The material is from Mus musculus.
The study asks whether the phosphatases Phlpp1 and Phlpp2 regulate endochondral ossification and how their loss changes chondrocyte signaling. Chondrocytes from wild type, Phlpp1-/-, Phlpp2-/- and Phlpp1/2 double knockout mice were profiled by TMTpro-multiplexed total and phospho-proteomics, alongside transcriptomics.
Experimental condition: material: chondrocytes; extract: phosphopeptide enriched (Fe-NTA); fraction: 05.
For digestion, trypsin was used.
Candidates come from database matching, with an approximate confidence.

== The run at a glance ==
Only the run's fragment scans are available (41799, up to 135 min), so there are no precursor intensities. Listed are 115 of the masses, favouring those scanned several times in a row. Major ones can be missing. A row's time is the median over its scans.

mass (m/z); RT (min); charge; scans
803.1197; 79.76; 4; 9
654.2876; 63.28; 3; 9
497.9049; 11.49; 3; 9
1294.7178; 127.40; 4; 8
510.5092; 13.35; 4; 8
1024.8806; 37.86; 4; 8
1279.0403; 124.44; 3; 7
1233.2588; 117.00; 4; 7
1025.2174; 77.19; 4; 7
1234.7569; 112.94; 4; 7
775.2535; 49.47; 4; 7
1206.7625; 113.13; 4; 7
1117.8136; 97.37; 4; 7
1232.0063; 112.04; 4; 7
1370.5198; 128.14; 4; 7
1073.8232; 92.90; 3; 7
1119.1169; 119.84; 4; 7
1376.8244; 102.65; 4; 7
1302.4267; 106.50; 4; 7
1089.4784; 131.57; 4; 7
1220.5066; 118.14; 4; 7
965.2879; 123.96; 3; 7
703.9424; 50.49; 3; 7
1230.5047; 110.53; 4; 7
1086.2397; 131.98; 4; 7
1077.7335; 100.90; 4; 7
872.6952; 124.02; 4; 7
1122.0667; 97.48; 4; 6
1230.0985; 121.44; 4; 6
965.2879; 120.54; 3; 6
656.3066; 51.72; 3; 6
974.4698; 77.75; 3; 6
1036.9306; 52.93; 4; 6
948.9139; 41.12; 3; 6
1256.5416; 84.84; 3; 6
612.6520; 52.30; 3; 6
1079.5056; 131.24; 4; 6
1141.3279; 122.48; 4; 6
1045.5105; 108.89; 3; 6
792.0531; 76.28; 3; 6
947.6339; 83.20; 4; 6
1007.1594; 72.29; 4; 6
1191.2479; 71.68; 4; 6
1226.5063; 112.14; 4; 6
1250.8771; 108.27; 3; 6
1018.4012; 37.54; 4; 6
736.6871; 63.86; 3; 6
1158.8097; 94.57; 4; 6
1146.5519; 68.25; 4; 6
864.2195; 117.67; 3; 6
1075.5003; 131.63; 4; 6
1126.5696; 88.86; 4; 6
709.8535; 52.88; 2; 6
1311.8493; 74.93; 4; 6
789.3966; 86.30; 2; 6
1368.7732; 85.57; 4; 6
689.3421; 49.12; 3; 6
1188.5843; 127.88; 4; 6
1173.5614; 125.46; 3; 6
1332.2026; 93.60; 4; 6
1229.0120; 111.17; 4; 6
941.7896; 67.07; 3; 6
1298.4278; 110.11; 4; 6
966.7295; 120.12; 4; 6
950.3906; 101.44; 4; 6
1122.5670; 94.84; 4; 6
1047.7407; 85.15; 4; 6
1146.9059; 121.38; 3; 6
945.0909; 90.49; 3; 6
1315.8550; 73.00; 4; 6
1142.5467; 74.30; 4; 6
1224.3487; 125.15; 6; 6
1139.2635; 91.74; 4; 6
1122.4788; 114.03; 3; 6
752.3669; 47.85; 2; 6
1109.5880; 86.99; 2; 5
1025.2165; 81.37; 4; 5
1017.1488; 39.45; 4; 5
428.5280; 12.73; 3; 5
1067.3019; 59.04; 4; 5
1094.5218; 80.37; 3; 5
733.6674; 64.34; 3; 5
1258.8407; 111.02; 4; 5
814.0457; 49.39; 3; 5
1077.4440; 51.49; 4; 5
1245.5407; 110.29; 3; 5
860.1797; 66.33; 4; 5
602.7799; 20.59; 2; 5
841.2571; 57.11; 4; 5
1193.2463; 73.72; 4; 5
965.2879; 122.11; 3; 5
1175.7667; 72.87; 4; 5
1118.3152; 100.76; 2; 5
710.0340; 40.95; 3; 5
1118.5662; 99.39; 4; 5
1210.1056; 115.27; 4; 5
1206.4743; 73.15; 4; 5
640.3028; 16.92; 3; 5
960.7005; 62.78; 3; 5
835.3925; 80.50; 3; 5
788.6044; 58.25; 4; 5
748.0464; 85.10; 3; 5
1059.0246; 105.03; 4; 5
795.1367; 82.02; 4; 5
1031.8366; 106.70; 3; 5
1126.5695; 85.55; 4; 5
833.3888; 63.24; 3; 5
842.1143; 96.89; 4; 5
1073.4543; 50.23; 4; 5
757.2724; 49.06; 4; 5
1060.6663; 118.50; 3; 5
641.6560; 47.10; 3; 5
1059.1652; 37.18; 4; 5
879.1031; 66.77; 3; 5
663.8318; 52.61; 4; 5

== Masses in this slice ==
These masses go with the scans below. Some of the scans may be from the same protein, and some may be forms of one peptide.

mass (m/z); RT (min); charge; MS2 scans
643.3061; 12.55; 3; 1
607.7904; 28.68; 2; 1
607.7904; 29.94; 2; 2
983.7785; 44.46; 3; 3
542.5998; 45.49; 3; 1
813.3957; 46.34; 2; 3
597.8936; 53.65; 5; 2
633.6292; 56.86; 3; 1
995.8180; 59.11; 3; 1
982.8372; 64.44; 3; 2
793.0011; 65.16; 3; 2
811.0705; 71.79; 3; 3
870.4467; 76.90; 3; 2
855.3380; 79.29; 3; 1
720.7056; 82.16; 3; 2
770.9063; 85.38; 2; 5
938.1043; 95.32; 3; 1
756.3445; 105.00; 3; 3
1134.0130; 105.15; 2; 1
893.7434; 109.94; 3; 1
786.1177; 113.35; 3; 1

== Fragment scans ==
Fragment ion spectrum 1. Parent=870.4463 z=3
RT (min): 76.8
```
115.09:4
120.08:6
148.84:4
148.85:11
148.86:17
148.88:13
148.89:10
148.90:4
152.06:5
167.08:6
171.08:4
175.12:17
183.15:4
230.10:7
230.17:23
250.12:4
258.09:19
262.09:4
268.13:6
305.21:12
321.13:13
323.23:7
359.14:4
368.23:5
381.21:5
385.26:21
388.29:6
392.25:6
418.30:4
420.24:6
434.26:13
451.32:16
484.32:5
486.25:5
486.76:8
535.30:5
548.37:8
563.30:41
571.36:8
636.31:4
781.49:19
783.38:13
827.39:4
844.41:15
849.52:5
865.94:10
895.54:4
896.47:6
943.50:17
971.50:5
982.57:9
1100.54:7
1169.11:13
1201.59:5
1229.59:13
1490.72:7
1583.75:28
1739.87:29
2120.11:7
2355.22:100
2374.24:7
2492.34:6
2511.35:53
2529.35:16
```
Marked peaks: y1 +R = 175.12 | y3 +PL = 385.26 | y4 +V = 484.32 | y5 +S = 571.36 | y7 +PI = 781.49 | y8 +N = 895.54 | y9 +S = 982.57 | y14 = 1490.72 | b1 +(+304.21)-S = 392.25 | y3-NH3 = 368.23 | y16-H3PO4++ = 844.41 | y17-H3PO4 = 2120.11 | y17-H2O++ = 1100.54 | b11-H3PO4++ = 865.94 | cleaved tag = 305.21
Peptide call: (+304.21)-SK(+304.21)S(+79.97)QSSSSC(+57.02)SNPISVPLR
Confidence in the match: low, 45%
Lower-ranked matches: (+304.21)-SK(+304.21)SQSSS(+79.97)SC(+57.02)SNPISVPLR (very low, 15%); (+304.21)-SK(+304.21)SQSS(+79.97)SSC(+57.02)SNPISVPLR (very low, 10%); (+304.21)-SK(+304.21)SQSSSS(+79.97)C(+57.02)SNPISVPLR (very low, 10%)
The fragments leave the site open.
From: Insulin receptor substrate 1 (Irs1, P35569)

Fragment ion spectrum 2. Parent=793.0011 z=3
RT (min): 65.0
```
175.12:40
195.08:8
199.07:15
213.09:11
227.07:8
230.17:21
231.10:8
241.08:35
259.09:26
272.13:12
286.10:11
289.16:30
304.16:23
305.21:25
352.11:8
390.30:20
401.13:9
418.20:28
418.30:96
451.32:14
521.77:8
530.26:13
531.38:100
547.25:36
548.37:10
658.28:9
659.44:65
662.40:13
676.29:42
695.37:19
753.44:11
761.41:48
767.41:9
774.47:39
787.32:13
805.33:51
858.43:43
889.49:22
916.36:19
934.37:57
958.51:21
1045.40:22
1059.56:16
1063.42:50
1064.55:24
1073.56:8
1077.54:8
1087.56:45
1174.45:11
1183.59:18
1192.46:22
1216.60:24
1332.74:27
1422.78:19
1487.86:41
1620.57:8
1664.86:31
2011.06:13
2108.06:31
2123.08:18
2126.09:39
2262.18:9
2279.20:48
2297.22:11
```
Marked peaks: y1 +R = 175.12 | y2 +N = 289.16 | y3 +E = 418.20 | y4 +E = 547.25 | y5 +E = 676.29 | y6 +E = 805.33 | y7 +E = 934.37 | y8 +E = 1063.42 | y9 +E = 1192.46 | b1 +(+304.21)-L = 418.30 | b2 +I = 531.38 | b3 +Q = 659.44 | b4 +D = 774.47 | b5 +D = 889.49 | y2-NH3 = 272.13 | y5-H2O = 658.28 | y7-H2O = 916.36 | y8-H2O = 1045.40 | y9-H2O = 1174.45 | y13-H3PO4 = 1620.57 | b6-H3PO4 = 958.51 | b7-H3PO4 = 1087.56 | b8-H3PO4 = 1216.60 | a1 = 390.30 | p-NH3+++ = 787.32 | internal-EE-CO = 231.10 | internal-EE-H2O = 241.08 | internal-EE = 259.09 | cleaved tag = 305.21
Peptide call: (+304.21)-LIQDDS(+79.97)EEEEEEEENR
Confidence in the match: very high, 99%
Lower-ranked matches: none
From: ATP-binding cassette sub-family F member 1 (Abcf1, Q6P542)

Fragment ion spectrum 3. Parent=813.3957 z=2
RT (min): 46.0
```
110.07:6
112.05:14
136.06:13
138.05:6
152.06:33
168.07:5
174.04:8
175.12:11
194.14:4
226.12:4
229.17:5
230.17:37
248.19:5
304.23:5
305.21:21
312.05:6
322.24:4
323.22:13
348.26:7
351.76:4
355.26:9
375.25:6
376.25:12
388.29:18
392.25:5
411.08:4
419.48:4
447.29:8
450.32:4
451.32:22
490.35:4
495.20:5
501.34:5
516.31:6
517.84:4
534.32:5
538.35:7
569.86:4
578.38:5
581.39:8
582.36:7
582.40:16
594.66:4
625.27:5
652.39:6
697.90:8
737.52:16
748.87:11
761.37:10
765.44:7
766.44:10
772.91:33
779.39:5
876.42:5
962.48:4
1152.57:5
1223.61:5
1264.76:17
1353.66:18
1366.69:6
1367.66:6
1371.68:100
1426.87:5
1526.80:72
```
Marked peaks: y1 +K(+304.21) = 451.32 | y2 +S = 538.35 | y3 +N = 652.39 | y4 +N = 766.44 | b1 +(+304.21)-A = 376.25 | b2 +A = 447.29 | y8-H3PO4 = 1152.57 | b3-H3PO4 = 516.31 | b6-H3PO4 = 876.42 | a1 = 348.26 | cleaved tag = 305.21
Peptide call: (+304.21)-AAS(+79.97)MDNNSK(+304.21)
Confidence in the match: high, 90%
Lower-ranked matches: none
From: Forkhead box protein O1 (Foxo1, Q9R1E0)

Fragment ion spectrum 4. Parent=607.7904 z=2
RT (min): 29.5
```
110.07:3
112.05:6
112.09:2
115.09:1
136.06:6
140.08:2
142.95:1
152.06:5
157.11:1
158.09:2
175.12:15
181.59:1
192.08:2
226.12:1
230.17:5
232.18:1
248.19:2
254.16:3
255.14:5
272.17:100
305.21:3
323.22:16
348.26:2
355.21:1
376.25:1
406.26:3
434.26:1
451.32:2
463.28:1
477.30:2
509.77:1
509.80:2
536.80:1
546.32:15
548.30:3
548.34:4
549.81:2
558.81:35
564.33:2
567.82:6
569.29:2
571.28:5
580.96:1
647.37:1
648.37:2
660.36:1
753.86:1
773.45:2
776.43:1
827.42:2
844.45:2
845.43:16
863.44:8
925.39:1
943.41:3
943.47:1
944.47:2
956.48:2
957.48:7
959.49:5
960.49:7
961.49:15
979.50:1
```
Marked peaks: y1 +R = 175.12 | y2 +P = 272.17 | y5 +PSD = 571.28 | b1 +(+304.21)-T = 406.26 | b2 +G = 463.28 | b6 = 943.41 | y1-H2O = 157.11 | y1-NH3 = 158.09 | y2-H2O = 254.16 | y2-NH3 = 255.14 | b3-H3PO4 = 546.32 | b6-H3PO4 = 845.43 | b6-H2O = 925.39 | imm. R-NH3 = 112.09 | cleaved tag = 305.21
Peptide call: (+304.21)-TGT(+79.97)PSDPR
Confidence in the match: high, 95%
Lower-ranked matches: none
From: Catenin delta-1 (Ctnnd1, P30999)

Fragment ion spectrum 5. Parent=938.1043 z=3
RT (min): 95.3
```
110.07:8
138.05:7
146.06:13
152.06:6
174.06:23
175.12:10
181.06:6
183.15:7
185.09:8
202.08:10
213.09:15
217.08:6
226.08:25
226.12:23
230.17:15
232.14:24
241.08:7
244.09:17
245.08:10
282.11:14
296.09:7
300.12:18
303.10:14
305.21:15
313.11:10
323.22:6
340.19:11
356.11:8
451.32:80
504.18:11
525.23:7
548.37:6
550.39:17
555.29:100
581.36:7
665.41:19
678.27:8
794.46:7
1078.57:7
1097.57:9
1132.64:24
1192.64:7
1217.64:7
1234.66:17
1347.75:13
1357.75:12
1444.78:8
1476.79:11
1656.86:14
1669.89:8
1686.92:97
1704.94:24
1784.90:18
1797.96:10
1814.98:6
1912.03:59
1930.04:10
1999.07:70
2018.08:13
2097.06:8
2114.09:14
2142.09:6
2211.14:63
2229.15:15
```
Marked peaks: y1 +R = 175.12 | y2 +G = 232.14 | y5 +PPE = 555.29 | y17 = 1784.90 | y20 +SPQ = 2097.06 | b1 +(+42.01)-M = 174.06 | b2 +E = 303.10 | b4 +NS = 504.18 | y11-H3PO4 = 1078.57 | y13-H3PO4 = 1234.66 | y14-H3PO4 = 1347.75 | y15-H3PO4 = 1476.79 | y17-H3PO4 = 1686.92 | y18-H3PO4 = 1814.98 | y19-H3PO4 = 1912.03 | y20-H3PO4 = 1999.07 | y21-H3PO4 = 2114.09 | y22-H3PO4 = 2211.14 | a1 = 146.06 | internal-SP = 185.09 | internal-NS = 202.08 | internal-PD = 213.09 | internal-EN-H2O = 226.08 | internal-PQ = 226.12 | internal-EN = 244.09 | internal-SPD-H2O = 282.11 | internal-SPD = 300.12 | internal-PLE = 340.19 | internal-PDSPQ = 525.23
Peptide call: (+42.01)-MENSPDSPQPLELGVAAGRVS(+79.97)PPEGR
Confidence in the match: very high, 99%
Lower-ranked matches: none
From: Ubiquitin carboxyl-terminal hydrolase MINDY-2 (Mindy2, Q6PDI6)

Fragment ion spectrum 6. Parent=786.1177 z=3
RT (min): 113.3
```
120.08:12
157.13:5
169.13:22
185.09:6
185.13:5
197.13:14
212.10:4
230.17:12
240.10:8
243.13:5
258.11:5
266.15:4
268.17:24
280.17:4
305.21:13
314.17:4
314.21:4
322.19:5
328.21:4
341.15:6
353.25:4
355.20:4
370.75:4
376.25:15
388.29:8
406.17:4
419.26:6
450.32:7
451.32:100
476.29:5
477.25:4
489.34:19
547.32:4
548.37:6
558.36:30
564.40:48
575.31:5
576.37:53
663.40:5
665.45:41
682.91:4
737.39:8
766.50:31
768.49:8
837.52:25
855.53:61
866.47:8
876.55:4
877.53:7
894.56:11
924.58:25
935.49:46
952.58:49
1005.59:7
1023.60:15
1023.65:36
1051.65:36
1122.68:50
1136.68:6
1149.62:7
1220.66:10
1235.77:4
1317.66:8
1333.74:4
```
Marked peaks: y1 +K(+304.21) = 451.32 | y2 +L = 564.40 | y3 +T = 665.45 | y4 +T = 766.50 | y5 +Q = 894.56 | y6 +E = 1023.60 | y7 +I = 1136.68 | b1 +(+304.21)-A = 376.25 | b2 +L = 489.34 | b5 +S(+79.97)PL = 866.47 | b8 +SPV = 1149.62 | b9 +A = 1220.66 | b10 +I = 1333.74 | y5-H2O = 876.55 | y5-NH3 = 877.53 | y6-H2O = 1005.59 | b3-H3PO4 = 558.36 | b5-H3PO4 = 768.49 | b6-H3PO4 = 855.53 | b6-H2O = 935.49 | b7-H3PO4 = 952.58 | b8-H3PO4 = 1051.65 | b9-H3PO4 = 1122.68 | b10-H3PO4 = 1235.77 | internal-AI-CO = 157.13 | internal-PV-CO = 169.13 | internal-SP = 185.09 | internal-AI = 185.13 | internal-PV = 197.13 | internal-EQ-H2O = 240.10 | internal-IE = 243.13 | internal-EQ = 258.11 | internal-PVA = 268.17 | internal-AIE = 314.17 | internal-SPVA = 355.20 | cleaved tag = 305.21
Peptide call: (+304.21)-ALS(+79.97)PLSPVAIEQTTLK(+304.21)
Confidence in the match: very high, 98%
Lower-ranked matches: none
From: Zinc finger protein 521 (Znf521, Q6KAS7)

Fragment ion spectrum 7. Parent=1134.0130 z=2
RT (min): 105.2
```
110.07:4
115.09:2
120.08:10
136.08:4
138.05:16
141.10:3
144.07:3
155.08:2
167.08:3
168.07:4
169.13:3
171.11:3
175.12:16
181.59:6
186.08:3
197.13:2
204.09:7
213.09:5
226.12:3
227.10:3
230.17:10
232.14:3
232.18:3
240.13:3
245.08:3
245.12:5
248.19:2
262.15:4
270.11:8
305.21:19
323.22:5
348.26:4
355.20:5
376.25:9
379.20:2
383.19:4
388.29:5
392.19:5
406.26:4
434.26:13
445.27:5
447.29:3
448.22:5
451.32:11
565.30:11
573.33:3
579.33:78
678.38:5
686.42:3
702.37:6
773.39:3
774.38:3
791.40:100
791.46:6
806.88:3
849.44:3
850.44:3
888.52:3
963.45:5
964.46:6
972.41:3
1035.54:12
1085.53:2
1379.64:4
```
Marked peaks: y1 +R = 175.12 | y2 +S = 262.15 | y5 +GLF = 579.33 | y7 +PD = 791.40 | y9 +GD = 963.45 | b1 +(+304.21)-A = 376.25 | y2-NH3 = 245.12 | y3-NH3 = 392.19 | y7-H2O = 773.39 | y7-NH3 = 774.38 | b2-H3PO4 = 445.27 | b3-H3PO4 = 573.33 | b4-H3PO4 = 702.37 | b5-H3PO4 = 849.44 | a1 = 348.26 | internal-GL = 171.11 | internal-DP = 213.09 | internal-ED = 245.08 | internal-GDP = 270.11 | internal-PDGL = 383.19 | imm. F = 120.08 | cleaved tag = 305.21 | y9 isotope = 964.46
Peptide call: (+304.21)-AS(+79.97)QEFLEDGDPDGLFSR
Confidence in the match: very high, 99%
Lower-ranked matches: none
From: Zinc finger CCCH-type antiviral protein 1 (Zc3hav1, Q3UPF5)

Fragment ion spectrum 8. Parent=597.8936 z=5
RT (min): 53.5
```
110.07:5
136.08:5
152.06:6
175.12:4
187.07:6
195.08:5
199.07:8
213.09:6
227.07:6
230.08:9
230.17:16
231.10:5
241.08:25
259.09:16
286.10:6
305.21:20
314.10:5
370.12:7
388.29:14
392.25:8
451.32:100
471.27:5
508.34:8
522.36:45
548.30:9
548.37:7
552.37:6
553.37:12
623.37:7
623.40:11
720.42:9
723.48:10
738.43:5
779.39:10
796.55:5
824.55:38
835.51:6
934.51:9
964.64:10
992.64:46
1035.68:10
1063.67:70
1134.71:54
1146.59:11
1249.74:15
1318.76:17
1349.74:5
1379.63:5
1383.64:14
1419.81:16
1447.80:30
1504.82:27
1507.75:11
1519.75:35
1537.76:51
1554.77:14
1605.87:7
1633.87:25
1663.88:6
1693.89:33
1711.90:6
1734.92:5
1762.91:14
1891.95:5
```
Marked peaks: y1 +K(+304.21) = 451.32 | y2 +A = 522.36 | y3 +T = 623.40 | y4 +D = 738.43 | y9 = 1383.64 | b1 +(+304.21)-S = 392.25 | b2 +K(+304.21) = 824.55 | b4 +PA = 992.64 | b5 +A = 1063.67 | b6 +A = 1134.71 | b7 +D = 1249.74 | y4-H2O = 720.42 | b8-H3PO4 = 1318.76 | b9-H3PO4 = 1447.80 | b10-H3PO4 = 1504.82 | b11-H3PO4 = 1633.87 | b12-H3PO4 = 1762.91 | b13-H3PO4 = 1891.95 | a2 = 796.55 | a4 = 964.64 | a5 = 1035.68 | internal-AD = 187.07 | internal-EE-CO = 231.10 | internal-EE-H2O = 241.08 | internal-EE = 259.09 | cleaved tag = 305.21
Peptide call: (+304.21)-SK(+304.21)PAAADS(+79.97)EGEEEEEDTAK(+304.21)
Confidence in the match: very high, 99%
Lower-ranked matches: none
From: ATP-binding cassette sub-family F member 1 (Abcf1, Q6P542)

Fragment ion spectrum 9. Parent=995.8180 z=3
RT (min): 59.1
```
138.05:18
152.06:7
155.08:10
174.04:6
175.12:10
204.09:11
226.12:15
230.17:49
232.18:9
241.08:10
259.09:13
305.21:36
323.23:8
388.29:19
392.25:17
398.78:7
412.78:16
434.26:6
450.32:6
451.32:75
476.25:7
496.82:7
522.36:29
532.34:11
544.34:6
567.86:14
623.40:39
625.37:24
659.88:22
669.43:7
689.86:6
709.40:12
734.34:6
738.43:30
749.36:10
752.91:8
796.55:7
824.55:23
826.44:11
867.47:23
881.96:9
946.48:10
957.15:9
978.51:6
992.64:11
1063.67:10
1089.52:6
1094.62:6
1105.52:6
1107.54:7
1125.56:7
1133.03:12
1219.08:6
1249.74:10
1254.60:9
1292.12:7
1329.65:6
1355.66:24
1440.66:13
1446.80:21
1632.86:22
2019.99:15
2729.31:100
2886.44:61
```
Same neutral mass as scan 8, in a different charge state, but 6 min later. Shared peaks include that scan's b2, b4, b5, b7, y1, y2, y3 and y4.
Marked peaks: y1 +K(+304.21) = 451.32 | y2 +A = 522.36 | y3 +T = 623.40 | y4 +D = 738.43 | y5 +E = 867.47 | y7 +EE = 1125.56 | y8 +E = 1254.60 | y10 +GE = 1440.66 | b1 +(+304.21)-S = 392.25 | b2 +K(+304.21) = 824.55 | b2++ = 412.78 | b4 +PA = 992.64 | b4++ = 496.82 | b5 +A = 1063.67 | b5++ = 532.34 | b6++ +A = 567.86 | b7 +D = 1249.74 | b7++ = 625.37 | y6-H2O = 978.51 | b8-H3PO4++ = 659.88 | b10-H3PO4++ = 752.91 | b12-H3PO4++ = 881.96 | b13-H3PO4++ = 946.48 | b16-H3PO4++ = 1133.03 | b18-H3PO4++ = 1219.08 | a2 = 796.55 | internal-EE-H2O = 241.08 | internal-EE = 259.09 | cleaved tag = 305.21
Peptide call: (+304.21)-SK(+304.21)PAAADS(+79.97)EGEEEEEDTAK(+304.21)
Confidence in the match: very high, 99%
Lower-ranked matches: none
From: ATP-binding cassette sub-family F member 1 (Abcf1, Q6P542)

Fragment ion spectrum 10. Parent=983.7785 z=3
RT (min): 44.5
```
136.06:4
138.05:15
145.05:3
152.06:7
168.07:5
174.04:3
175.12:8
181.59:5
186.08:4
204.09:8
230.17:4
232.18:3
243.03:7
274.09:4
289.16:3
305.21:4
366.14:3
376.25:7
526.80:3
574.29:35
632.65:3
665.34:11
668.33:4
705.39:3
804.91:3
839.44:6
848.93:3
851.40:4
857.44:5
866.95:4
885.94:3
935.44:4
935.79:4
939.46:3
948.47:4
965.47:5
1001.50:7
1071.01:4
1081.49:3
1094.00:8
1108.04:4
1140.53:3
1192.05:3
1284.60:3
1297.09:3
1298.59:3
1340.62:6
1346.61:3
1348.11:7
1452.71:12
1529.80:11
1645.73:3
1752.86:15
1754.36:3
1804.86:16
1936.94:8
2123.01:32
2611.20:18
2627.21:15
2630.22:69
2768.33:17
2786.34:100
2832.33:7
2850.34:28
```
Marked peaks: y1 +R = 175.12 | y2 +N = 289.16 | y5 +PST = 574.29 | y8 +PVS = 857.44 | y10 +GS = 1001.50 | b1 +(+304.21)-A = 376.25 | b4 +SSD = 665.34 | b6 +GE = 851.40 | y8-H2O = 839.44 | y15-H3PO4 = 1452.71 | y16-H3PO4++ = 804.91 | y22-H3PO4++ = 1094.00 | cleaved tag = 305.21
Peptide call: (+304.21)-ASSDGEGTM(+15.99)SRPAS(+79.97)VDGSPVSPSTNR
Confidence in the match: moderate, 75%
Lower-ranked matches: (+304.21)-ASSDGEGTM(+15.99)SRPASVDGS(+79.97)PVSPSTNR (very low, 10%)
The fragments leave the site open.
From: Insulin receptor substrate 1 (Irs1, P35569)

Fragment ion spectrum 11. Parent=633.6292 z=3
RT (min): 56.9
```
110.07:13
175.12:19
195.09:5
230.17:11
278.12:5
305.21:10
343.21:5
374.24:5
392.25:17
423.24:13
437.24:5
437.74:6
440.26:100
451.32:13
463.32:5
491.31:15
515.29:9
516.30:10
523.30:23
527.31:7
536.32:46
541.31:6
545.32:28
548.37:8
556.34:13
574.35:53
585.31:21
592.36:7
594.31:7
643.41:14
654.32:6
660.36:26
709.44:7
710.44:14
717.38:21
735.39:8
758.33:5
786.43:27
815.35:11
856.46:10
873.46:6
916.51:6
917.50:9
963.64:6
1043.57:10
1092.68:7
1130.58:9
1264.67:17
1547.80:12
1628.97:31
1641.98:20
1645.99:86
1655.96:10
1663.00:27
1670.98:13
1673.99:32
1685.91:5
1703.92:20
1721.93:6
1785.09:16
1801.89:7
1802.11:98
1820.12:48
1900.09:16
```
Marked peaks: y1 +R = 175.12 | y3 +PA = 343.21 | y4 +P = 440.26 | y6 +HT(+79.97) = 758.33 | y7 +G = 815.35 | b1 +(+304.21)-S = 392.25 | b2 +V = 491.31 | y4-NH3 = 423.24 | y5-H3PO4 = 523.30 | y6-H3PO4 = 660.36 | y7-H3PO4 = 717.38 | y9-H3PO4 = 917.50 | b3-H3PO4 = 574.35 | b3-H2O = 654.32 | b5-H3PO4 = 786.43 | b6-H3PO4 = 873.46 | b8-H3PO4 = 1043.57 | a2 = 463.32 | imm. H = 110.07 | cleaved tag = 305.21
Peptide call: (+304.21)-SVT(+79.97)PDSLGHT(+79.97)PPAR
Confidence in the match: high, 95%
Lower-ranked matches: none
From: Insulin receptor substrate 1 (Irs1, P35569)

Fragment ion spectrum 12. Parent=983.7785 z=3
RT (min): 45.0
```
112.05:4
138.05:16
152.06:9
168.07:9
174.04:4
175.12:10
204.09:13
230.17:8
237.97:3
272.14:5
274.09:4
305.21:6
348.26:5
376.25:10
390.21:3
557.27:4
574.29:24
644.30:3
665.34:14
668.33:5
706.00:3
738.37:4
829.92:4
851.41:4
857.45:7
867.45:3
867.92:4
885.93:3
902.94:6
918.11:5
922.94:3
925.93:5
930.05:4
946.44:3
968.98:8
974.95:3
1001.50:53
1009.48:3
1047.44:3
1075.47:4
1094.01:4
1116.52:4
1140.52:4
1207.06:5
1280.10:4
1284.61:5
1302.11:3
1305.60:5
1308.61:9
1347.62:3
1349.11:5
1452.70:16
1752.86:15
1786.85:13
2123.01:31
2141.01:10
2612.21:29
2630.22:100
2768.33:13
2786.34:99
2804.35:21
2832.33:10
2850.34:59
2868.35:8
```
Marked peaks: y1 +R = 175.12 | y3 +TN = 390.21 | y5 +PS = 574.29 | y8 +PVS = 857.45 | y10 +GS = 1001.50 | y11 +D = 1116.52 | b1 +(+304.21)-A = 376.25 | b4 +SSD = 665.34 | b6 +GE = 851.41 | b8 +GT = 1009.48 | y2-NH3 = 272.14 | y5-NH3 = 557.27 | y6-NH3 = 644.30 | y13-H3PO4 = 1284.61 | y15-H3PO4 = 1452.70 | y22-H3PO4++ = 1094.01 | b16-H3PO4++ = 925.93 | a1 = 348.26 | cleaved tag = 305.21
Peptide call: (+304.21)-ASSDGEGTM(+15.99)SRPAS(+79.97)VDGSPVSPSTNR
Confidence in the match: high, 90%
Lower-ranked matches: none
From: Insulin receptor substrate 1 (Irs1, P35569)

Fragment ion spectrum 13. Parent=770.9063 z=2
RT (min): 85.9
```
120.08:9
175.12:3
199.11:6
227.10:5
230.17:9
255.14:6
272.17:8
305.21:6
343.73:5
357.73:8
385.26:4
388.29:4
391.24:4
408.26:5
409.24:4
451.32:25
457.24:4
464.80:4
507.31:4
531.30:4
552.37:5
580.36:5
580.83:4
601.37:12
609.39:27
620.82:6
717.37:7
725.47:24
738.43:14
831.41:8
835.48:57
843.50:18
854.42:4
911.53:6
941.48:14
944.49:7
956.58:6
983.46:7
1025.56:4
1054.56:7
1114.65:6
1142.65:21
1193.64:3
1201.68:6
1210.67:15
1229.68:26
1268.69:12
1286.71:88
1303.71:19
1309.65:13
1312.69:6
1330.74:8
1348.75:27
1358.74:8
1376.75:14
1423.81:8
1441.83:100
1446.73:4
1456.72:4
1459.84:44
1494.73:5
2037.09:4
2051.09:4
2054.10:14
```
Marked peaks: y1 +R = 175.12 | y2 +P = 272.17 | y3 +L = 385.26 | y6 +NLI = 725.47 | y8 +AD = 911.53 | y2-NH3 = 255.14 | cleaved tag = 305.21
Peptide call: (+304.21)-S(+79.97)ASADNLILPR
Confidence in the match: low, 45%
Lower-ranked matches: (+304.21)-SAS(+79.97)ADNLILPR (low, 45%)
The fragments leave the site open.
From: Cyclin-Y (Ccny, Q8BGU5)

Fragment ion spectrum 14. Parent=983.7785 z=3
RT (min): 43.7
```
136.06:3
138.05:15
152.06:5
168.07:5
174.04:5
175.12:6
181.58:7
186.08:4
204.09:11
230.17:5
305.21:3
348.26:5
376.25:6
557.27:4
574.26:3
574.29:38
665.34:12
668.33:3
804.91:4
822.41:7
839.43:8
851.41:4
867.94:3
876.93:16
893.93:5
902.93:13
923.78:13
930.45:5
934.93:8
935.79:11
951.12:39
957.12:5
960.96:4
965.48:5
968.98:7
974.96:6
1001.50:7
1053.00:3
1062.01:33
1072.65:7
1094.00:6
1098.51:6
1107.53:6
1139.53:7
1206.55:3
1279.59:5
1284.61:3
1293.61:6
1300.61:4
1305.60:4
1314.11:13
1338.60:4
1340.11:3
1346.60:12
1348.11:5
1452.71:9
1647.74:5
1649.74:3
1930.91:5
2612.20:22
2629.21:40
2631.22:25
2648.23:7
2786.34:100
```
Same precursor as scan 12. A modification may sit on another residue here, which would move the fragments between the two sites. The peaks in common include that scan's b1, b4, b6, y1 and y5.
Marked peaks: y1 +R = 175.12 | y5 = 574.29 | b1 +(+304.21)-A = 376.25 | b4 +SSD = 665.34 | b6 +GE = 851.41 | b16++ = 934.93 | y5-NH3 = 557.27 | y8-H3PO4 = 839.43 | y11-H3PO4 = 1098.51 | y13-H3PO4 = 1284.61 | y15-H3PO4 = 1452.71 | y16-H3PO4++ = 804.91 | y22-H3PO4++ = 1094.00 | b21-H3PO4++ = 1139.53 | a1 = 348.26 | p-H3PO4+++ = 951.12 | cleaved tag = 305.21
Peptide call: (+304.21)-ASSDGEGTM(+15.99)SRPASVDGSPVS(+79.97)PSTNR
Confidence in the match: moderate, 80%
Lower-ranked matches: (+304.21)-ASSDGEGTM(+15.99)SRPASVDGS(+79.97)PVSPSTNR (very low, 5%)
The fragments leave the site open.
From: Insulin receptor substrate 1 (Irs1, P35569)

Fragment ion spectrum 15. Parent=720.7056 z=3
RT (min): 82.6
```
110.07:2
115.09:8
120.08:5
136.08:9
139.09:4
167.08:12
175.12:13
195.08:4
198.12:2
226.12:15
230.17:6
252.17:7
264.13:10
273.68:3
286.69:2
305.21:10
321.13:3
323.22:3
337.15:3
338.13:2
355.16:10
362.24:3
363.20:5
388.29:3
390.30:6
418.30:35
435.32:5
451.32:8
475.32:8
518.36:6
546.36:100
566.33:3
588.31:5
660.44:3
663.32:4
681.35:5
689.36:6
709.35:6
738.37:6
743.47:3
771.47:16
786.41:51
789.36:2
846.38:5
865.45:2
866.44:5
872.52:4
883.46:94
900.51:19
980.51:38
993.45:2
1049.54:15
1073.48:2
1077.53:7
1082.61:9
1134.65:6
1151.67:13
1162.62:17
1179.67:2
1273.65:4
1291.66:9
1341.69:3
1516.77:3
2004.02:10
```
Marked peaks: y1 +R = 175.12 | y5 = 588.31 | y6 +T = 689.36 | y7 +P = 786.41 | y8 +P = 883.46 | y9 +P = 980.51 | b1 +(+304.21)-L = 418.30 | b2 +Q = 546.36 | b4 +PQ = 771.47 | b5 +E = 900.51 | y8-H2O = 865.45 | y8-NH3 = 866.44 | y10-H3PO4 = 1049.54 | y11-H3PO4 = 1162.62 | y12-H3PO4 = 1291.66 | y14-H3PO4 = 1516.77 | b7-H3PO4 = 1082.61 | b8-H3PO4 = 1179.67 | a1 = 390.30 | a2 = 518.36 | a4 = 743.47 | a5 = 872.52 | internal-QP-CO = 198.12 | internal-QP = 226.12 | internal-PQE-H2O = 337.15 | internal-PQE = 355.16 | cleaved tag = 305.21
Peptide call: (+304.21)-LQPQEIS(+79.97)PPPTANLDR
Confidence in the match: very high, 99%
Lower-ranked matches: none
From: Focal adhesion kinase 1 (Ptk2, P34152)

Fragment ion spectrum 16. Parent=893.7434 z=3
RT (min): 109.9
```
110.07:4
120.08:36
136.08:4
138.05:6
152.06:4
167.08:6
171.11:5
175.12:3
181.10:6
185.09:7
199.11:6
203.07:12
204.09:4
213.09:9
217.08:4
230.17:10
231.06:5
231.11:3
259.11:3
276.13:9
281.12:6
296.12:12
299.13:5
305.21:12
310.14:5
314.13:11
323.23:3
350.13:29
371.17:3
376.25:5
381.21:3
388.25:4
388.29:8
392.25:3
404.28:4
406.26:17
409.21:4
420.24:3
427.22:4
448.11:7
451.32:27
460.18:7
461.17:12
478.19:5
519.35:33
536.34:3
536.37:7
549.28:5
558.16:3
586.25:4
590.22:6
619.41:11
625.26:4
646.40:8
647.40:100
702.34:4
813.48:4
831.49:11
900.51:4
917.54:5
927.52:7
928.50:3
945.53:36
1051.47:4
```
Marked peaks: y3 +FS(+79.97)D = 448.11 | b1 +(+304.21)-T = 406.26 | b2 +L = 519.35 | b3 +Q = 647.40 | b5 +PS = 831.49 | b6 +N = 945.53 | y2-H3PO4 = 203.07 | y3-H3PO4 = 350.13 | y4-H3PO4 = 478.19 | y4-H2O = 558.16 | y5-H3PO4 = 625.26 | y9-H3PO4 = 1051.47 | b5-H2O = 813.48 | b6-H2O = 927.52 | b6-NH3 = 928.50 | a3 = 619.41 | a6 = 917.54 | internal-PS-H2O = 167.08 | internal-PT-CO = 171.11 | internal-PT-H2O = 181.10 | internal-PS = 185.09 | internal-PT = 199.11 | internal-PD = 213.09 | internal-DT = 217.08 | internal-FQ = 276.13 | internal-PSN-H2O = 281.12 | internal-PDT-H2O = 296.12 | internal-PSN = 299.13 | internal-PDT = 314.13 | internal-PDTL = 427.22 | internal-PTEGSN = 586.25 | internal-PDTLFQ = 702.34 | imm. F = 120.08 | cleaved tag = 305.21
Peptide call: (+304.21)-TLQPSNPTEGSNPDTLFQFS(+79.97)D
Confidence in the match: very high, 99%
Lower-ranked matches: none
From: Ribosomal protein S6 kinase alpha-5 (Rps6ka5, Q8C050)

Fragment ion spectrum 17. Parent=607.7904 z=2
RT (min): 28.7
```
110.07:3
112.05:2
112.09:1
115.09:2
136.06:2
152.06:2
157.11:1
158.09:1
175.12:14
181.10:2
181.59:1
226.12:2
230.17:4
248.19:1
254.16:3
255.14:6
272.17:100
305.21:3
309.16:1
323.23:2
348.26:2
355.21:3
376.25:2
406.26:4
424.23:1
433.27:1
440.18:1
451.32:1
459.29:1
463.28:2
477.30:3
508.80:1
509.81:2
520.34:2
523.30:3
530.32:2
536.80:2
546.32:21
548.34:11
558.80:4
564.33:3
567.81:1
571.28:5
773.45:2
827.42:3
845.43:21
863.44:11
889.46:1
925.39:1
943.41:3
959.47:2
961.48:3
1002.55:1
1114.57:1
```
Same precursor as scan 4. The peaks in common include scan 4's b1, b2, b6, y1, y2 and y5.
Marked peaks: y1 +R = 175.12 | y2 +P = 272.17 | y5 +PSD = 571.28 | b1 +(+304.21)-T = 406.26 | b2 +G = 463.28 | b6 = 943.41 | y1-H2O = 157.11 | y1-NH3 = 158.09 | y2-H2O = 254.16 | y2-NH3 = 255.14 | b3-H3PO4 = 546.32 | b6-H3PO4 = 845.43 | b6-H2O = 925.39 | p-H3PO4++ = 558.80 | imm. R-NH3 = 112.09 | cleaved tag = 305.21
Peptide call: (+304.21)-TGT(+79.97)PSDPR
Confidence in the match: very high, 98%
Lower-ranked matches: none
From: Catenin delta-1 (Ctnnd1, P30999)

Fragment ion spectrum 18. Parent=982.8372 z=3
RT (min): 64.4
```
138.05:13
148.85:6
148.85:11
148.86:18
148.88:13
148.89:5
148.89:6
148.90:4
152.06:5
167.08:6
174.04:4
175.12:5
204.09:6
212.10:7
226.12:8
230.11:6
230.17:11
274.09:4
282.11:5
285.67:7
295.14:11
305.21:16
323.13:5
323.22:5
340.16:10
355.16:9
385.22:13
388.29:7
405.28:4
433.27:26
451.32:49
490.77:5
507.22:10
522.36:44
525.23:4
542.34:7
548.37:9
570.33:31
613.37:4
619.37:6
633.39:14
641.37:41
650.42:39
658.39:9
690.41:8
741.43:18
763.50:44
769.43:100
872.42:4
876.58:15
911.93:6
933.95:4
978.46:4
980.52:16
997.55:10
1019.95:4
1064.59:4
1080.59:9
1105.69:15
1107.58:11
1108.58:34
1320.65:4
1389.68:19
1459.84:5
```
Marked peaks: y1 +K(+304.21) = 451.32 | y2 +A = 522.36 | y3 +Q = 650.42 | y4 +I = 763.50 | y5 +I = 876.58 | y7 +TQ = 1105.69 | y10 +PQE = 1459.84 | b1 +(+304.21)-Q = 433.27 | b2 +H = 570.33 | b2++ = 285.67 | b3 +A = 641.37 | b4 +Q = 769.43 | b4++ = 385.22 | b6 +PN = 980.52 | b6++ = 490.77 | b7 +Q = 1108.58 | b9 +PD = 1320.65 | y3-NH3 = 633.39 | b10-H3PO4 = 1389.68 | b13-H3PO4++ = 872.42 | a1 = 405.28 | a2 = 542.34 | a3 = 613.37 | a4 = 741.43 | a7 = 1080.59 | internal-PN = 212.10 | internal-QP = 226.12 | internal-TQ = 230.11 | internal-QPN = 340.16 | internal-PQE = 355.16 | cleaved tag = 305.21
Peptide call: (+304.21)-QHAQPNQPDS(+79.97)PQETQIIQAK(+304.21)
Confidence in the match: very high, 99%
Lower-ranked matches: none
From: G1/S-specific cyclin-E2 (Ccne2, Q9Z238)

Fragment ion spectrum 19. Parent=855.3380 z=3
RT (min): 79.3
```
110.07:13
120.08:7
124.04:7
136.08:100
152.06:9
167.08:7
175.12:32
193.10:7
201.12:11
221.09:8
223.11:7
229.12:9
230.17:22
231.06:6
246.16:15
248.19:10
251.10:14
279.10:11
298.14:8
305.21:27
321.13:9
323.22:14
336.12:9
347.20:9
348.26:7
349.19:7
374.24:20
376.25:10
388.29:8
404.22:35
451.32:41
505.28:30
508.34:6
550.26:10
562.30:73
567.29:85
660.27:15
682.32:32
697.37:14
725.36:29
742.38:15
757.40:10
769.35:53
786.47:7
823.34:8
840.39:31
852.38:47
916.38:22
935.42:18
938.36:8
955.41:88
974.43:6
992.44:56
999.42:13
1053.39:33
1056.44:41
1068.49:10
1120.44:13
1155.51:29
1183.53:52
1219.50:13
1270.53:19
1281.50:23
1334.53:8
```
Marked peaks: y1 +R = 175.12 | y2 +A = 246.16 | y3 +T = 347.20 | y4 +G = 404.22 | y5 +Y = 567.29 | y6 +D = 682.32 | y7 +S = 769.35 | y8 +M(+15.99) = 916.38 | y10 +GM(+15.99) = 1120.44 | b3 +(+304.21)-S(+79.97)MG = 660.27 | b4 +Y = 823.34 | b5 +D = 938.36 | b6 +D = 1053.39 | b8 +LD = 1281.50 | y5-NH3 = 550.26 | y8-CH4SO = 852.38 | y9-CH4SO = 999.42 | y10-CH4SO = 1056.44 | y11-CH4SO = 1219.50 | y12-CH4SO = 1334.53 | b2-H3PO4 = 505.28 | b3-H3PO4 = 562.30 | b4-H3PO4 = 725.36 | b5-H3PO4 = 840.39 | b6-H3PO4 = 955.41 | b7-H3PO4 = 1068.49 | b8-H3PO4 = 1183.53 | internal-GY-CO = 193.10 | internal-DL-CO = 201.12 | internal-GY = 221.09 | internal-DL = 229.12 | internal-DD = 231.06 | internal-YD-CO = 251.10 | internal-YD = 279.10 | internal-GYD = 336.12 | imm. Y = 136.08 | cleaved tag = 305.21
Peptide call: (+304.21)-S(+79.97)MGYDDLDYGM(+15.99)M(+15.99)SDYGTAR
Confidence in the match: very high, 99%
Lower-ranked matches: none
From: Catenin delta-1 (Ctnnd1, P30999)

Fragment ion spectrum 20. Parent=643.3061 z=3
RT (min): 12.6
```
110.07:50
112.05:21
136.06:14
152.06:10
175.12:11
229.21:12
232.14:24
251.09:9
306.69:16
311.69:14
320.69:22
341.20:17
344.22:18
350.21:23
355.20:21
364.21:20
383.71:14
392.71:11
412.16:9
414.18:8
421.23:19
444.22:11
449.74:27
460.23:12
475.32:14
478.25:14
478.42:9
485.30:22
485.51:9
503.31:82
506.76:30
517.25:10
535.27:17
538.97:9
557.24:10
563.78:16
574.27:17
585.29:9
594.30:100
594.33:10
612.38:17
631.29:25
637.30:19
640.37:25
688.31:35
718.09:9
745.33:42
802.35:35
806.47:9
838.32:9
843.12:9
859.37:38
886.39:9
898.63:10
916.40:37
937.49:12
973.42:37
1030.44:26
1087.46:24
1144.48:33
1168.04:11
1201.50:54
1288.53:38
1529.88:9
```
Marked peaks: y1 +R = 175.12 | y2 +G = 232.14 | y6 = 460.23 | y7 +G = 517.25 | y8 +G = 574.27 | y9 +G = 631.29 | y10 +G = 688.31 | y11 +G = 745.33 | y12 +G = 802.35 | y13 +G = 859.37 | y14 +G = 916.40 | y15 +G = 973.42 | y16 +G = 1030.44 | y17 +G = 1087.46 | y18 +G = 1144.48 | y19 +G = 1201.50 | y20 +S = 1288.53 | b2 +(+304.21)-PT = 503.31 | b3 +H = 640.37 | b3++ = 320.69 | b4++ +S = 364.21 | b5++ +G = 392.71 | b6++ +G = 421.23 | b7++ +G = 449.74 | b8++ +G = 478.25 | b9++ +G = 506.76 | b10++ +G = 535.27 | b11++ +G = 563.78 | y8-NH3 = 557.24 | b2-H2O = 485.30 | b3-H2O++ = 311.69 | b4-H2O++ = 355.20 | b5-H2O++ = 383.71 | a2 = 475.32 | a3 = 612.38 | p-H2O+++ = 637.30 | imm. H = 110.07
Peptide call: (+304.21)-PTHSGGGGGGGGGGGGGGGGGGR
Confidence in the match: very high, 99%
Lower-ranked matches: none
From: Transformer-2 protein homolog alpha (Tra2a, E9QP00)

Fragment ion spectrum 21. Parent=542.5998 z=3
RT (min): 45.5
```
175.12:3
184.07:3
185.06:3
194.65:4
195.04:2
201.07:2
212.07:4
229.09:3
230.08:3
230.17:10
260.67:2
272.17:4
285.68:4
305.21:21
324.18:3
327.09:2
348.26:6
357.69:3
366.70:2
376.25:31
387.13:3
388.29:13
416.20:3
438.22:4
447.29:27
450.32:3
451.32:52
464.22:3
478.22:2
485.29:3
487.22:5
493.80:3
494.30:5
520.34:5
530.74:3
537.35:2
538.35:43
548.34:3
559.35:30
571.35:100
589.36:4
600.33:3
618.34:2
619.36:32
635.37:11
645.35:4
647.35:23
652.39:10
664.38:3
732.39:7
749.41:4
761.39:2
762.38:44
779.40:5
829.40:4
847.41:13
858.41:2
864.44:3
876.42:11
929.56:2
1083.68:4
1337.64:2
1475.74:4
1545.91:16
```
Same neutral mass as scan 3, in a different charge state and at about the same time. The peaks in common include scan 3's b1, b2, y1, y2 and y3.
Marked peaks: y1 +K(+304.21) = 451.32 | y2 +S = 538.35 | y3 +N = 652.39 | b1 +(+304.21)-A = 376.25 | b2 +A = 447.29 | y2-H2O = 520.34 | y2-H2O++ = 260.67 | y3-NH3 = 635.37 | y4-NH3 = 749.41 | y5-NH3 = 864.44 | b4-H3PO4 = 647.35 | b5-H3PO4 = 762.38 | b6-H3PO4 = 876.42 | a1 = 348.26 | internal-NN = 229.09 | internal-DN = 230.08 | cleaved tag = 305.21
Peptide call: (+304.21)-AAS(+79.97)MDNNSK(+304.21)
Confidence in the match: very high, 99%
Lower-ranked matches: none
From: Forkhead box protein O1 (Foxo1, Q9R1E0)

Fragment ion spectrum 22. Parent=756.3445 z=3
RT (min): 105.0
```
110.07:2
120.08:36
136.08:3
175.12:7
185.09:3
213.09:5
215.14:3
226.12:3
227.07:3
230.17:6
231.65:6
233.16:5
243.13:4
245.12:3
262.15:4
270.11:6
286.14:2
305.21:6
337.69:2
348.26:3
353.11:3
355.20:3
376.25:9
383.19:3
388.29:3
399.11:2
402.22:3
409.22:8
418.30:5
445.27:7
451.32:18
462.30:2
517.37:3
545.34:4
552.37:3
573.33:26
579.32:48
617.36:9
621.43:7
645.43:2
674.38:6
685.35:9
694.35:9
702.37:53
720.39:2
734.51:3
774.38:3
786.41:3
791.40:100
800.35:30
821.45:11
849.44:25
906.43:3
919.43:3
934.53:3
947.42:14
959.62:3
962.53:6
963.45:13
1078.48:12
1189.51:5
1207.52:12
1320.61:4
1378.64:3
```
Same neutral mass as scan 7, in a different charge state and at about the same time. Shared peaks include scan 7's b1, y1, y2, y5, y7 and y9.
Marked peaks: y1 +R = 175.12 | y2 +S = 262.15 | y3 +F = 409.22 | y5 +GL = 579.32 | y6 +D = 694.35 | y7 +P = 791.40 | y8 +D = 906.43 | y9 +G = 963.45 | y10 +D = 1078.48 | y11 +E = 1207.52 | y12 +L = 1320.61 | b1 +(+304.21)-A = 376.25 | b4 +S(+79.97)QE = 800.35 | b5 +F = 947.42 | y2-NH3 = 245.12 | y7-NH3 = 774.38 | y11-H2O = 1189.51 | b2-H3PO4 = 445.27 | b3-H3PO4 = 573.33 | b4-H3PO4 = 702.37 | b5-H3PO4 = 849.44 | b6-H3PO4 = 962.53 | b10-H3PO4 = 1378.64 | a1 = 348.26 | a5 = 919.43 | internal-DP-CO = 185.09 | internal-DP = 213.09 | internal-LE-CO = 215.14 | internal-LE = 243.13 | internal-GDP = 270.11 | internal-PDGL = 383.19 | imm. F = 120.08 | cleaved tag = 305.21
Peptide call: (+304.21)-AS(+79.97)QEFLEDGDPDGLFSR
Confidence in the match: very high, 99%
Lower-ranked matches: none
From: Zinc finger CCCH-type antiviral protein 1 (Zc3hav1, Q3UPF5)

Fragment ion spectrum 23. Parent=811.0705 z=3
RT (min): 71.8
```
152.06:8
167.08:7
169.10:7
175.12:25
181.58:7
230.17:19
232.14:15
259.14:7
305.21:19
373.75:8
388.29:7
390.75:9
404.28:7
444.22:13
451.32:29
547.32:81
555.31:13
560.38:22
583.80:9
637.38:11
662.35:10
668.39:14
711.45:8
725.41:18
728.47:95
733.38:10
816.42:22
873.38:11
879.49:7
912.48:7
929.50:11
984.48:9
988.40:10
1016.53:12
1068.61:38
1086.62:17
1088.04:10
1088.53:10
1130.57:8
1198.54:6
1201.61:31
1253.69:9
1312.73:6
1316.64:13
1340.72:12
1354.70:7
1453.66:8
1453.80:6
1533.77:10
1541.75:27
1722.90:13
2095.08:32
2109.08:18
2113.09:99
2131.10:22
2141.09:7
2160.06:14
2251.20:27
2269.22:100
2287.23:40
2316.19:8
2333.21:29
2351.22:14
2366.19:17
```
Marked peaks: y1 +R = 175.12 | y5 = 547.32 | y6 +N(+0.98) = 662.35 | y7 +A = 733.38 | b1 +(+304.21)-V = 404.28 | b2 +R = 560.38 | b4++ +VS = 373.75 | b7 +PQD = 1086.62 | y2-NH3 = 259.14 | y8-CH4SO = 816.42 | y9-CH4SO = 929.50 | b4-H2O = 728.47 | b7-H2O = 1068.61 | b9-H2O = 1253.69 | b10-H3PO4 = 1340.72 | b11-H3PO4 = 1453.80 | b11-H2O = 1533.77 | cleaved tag = 305.21
Peptide call: (+304.21)-VRVSPQDANS(+79.97)LM(+15.99)AN(+0.98)GTLTR
Confidence in the match: moderate, 80%
Lower-ranked matches: none
From: Catenin delta-1 (Ctnnd1, P30999), if the peptide is right

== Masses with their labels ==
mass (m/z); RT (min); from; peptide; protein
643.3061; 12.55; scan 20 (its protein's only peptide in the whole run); (+304.21)-PTHSGGGGGGGGGGGGGGGGGGR; Tra2a (rests on one peptide)
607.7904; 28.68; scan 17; (+304.21)-TGT(+79.97)PSDPR; Ctnnd1
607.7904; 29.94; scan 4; (+304.21)-TGT(+79.97)PSDPR; Ctnnd1
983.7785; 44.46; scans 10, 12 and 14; (+304.21)-ASSDGEGTM(+15.99)SRPAS(+79.97)VDGSPVSPSTNR; Irs1
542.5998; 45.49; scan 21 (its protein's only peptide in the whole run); (+304.21)-AAS(+79.97)MDNNSK(+304.21); Foxo1 (rests on one peptide)
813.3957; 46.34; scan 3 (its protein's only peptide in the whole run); (+304.21)-AAS(+79.97)MDNNSK(+304.21); Foxo1 (rests on one peptide)
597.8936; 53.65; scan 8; (+304.21)-SK(+304.21)PAAADS(+79.97)EGEEEEEDTAK(+304.21); Abcf1
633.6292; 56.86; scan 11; (+304.21)-SVT(+79.97)PDSLGHT(+79.97)PPAR; Irs1
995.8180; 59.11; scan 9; (+304.21)-SK(+304.21)PAAADS(+79.97)EGEEEEEDTAK(+304.21); Abcf1
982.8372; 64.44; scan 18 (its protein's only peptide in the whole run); (+304.21)-QHAQPNQPDS(+79.97)PQETQIIQAK(+304.21); Ccne2 (rests on one peptide)
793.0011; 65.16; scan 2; (+304.21)-LIQDDS(+79.97)EEEEEEEENR; Abcf1
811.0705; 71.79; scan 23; (+304.21)-VRVSPQDANS(+79.97)LM(+15.99)AN(+0.98)GTLTR (uncertain); Ctnnd1, if the peptide is right
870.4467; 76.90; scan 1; (+304.21)-SK(+304.21)S(+79.97)QSSSSC(+57.02)SNPISVPLR (site uncertain); Irs1
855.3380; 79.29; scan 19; (+304.21)-S(+79.97)MGYDDLDYGM(+15.99)M(+15.99)SDYGTAR; Ctnnd1
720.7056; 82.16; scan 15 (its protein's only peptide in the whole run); (+304.21)-LQPQEIS(+79.97)PPPTANLDR; Ptk2 (rests on one peptide)
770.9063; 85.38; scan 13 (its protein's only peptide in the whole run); (+304.21)-S(+79.97)ASADNLILPR (site uncertain); Ccny (rests on one peptide)
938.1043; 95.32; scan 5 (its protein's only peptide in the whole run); (+42.01)-MENSPDSPQPLELGVAAGRVS(+79.97)PPEGR; Mindy2 (rests on one peptide)
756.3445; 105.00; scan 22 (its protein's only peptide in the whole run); (+304.21)-AS(+79.97)QEFLEDGDPDGLFSR; Zc3hav1 (rests on one peptide)
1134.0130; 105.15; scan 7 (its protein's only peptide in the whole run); (+304.21)-AS(+79.97)QEFLEDGDPDGLFSR; Zc3hav1 (rests on one peptide)
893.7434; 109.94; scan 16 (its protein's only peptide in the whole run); (+304.21)-TLQPSNPTEGSNPDTLFQFS(+79.97)D; Rps6ka5 (rests on one peptide)
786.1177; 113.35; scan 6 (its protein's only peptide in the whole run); (+304.21)-ALS(+79.97)PLSPVAIEQTTLK(+304.21); Znf521 (rests on one peptide)

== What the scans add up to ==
- Scans 1, 10, 11, 12 and 14: 3 peptides of Insulin receptor substrate 1 (Irs1, P35569). These scans cover residues 263-280, 323-348 and 439-452 of its 1233 residues.
- Scans 2, 8 and 9: 2 peptides of ATP-binding cassette sub-family F member 1 (Abcf1, Q6P542). These scans cover residues 133-148 and 187-205 of its 837 residues.
- Scans 4, 17 and 19: 2 peptides of Catenin delta-1 (Ctnnd1, P30999). These scans cover residues 288-306 and 308-315 of its 938 residues. Scan 23 may belong here too.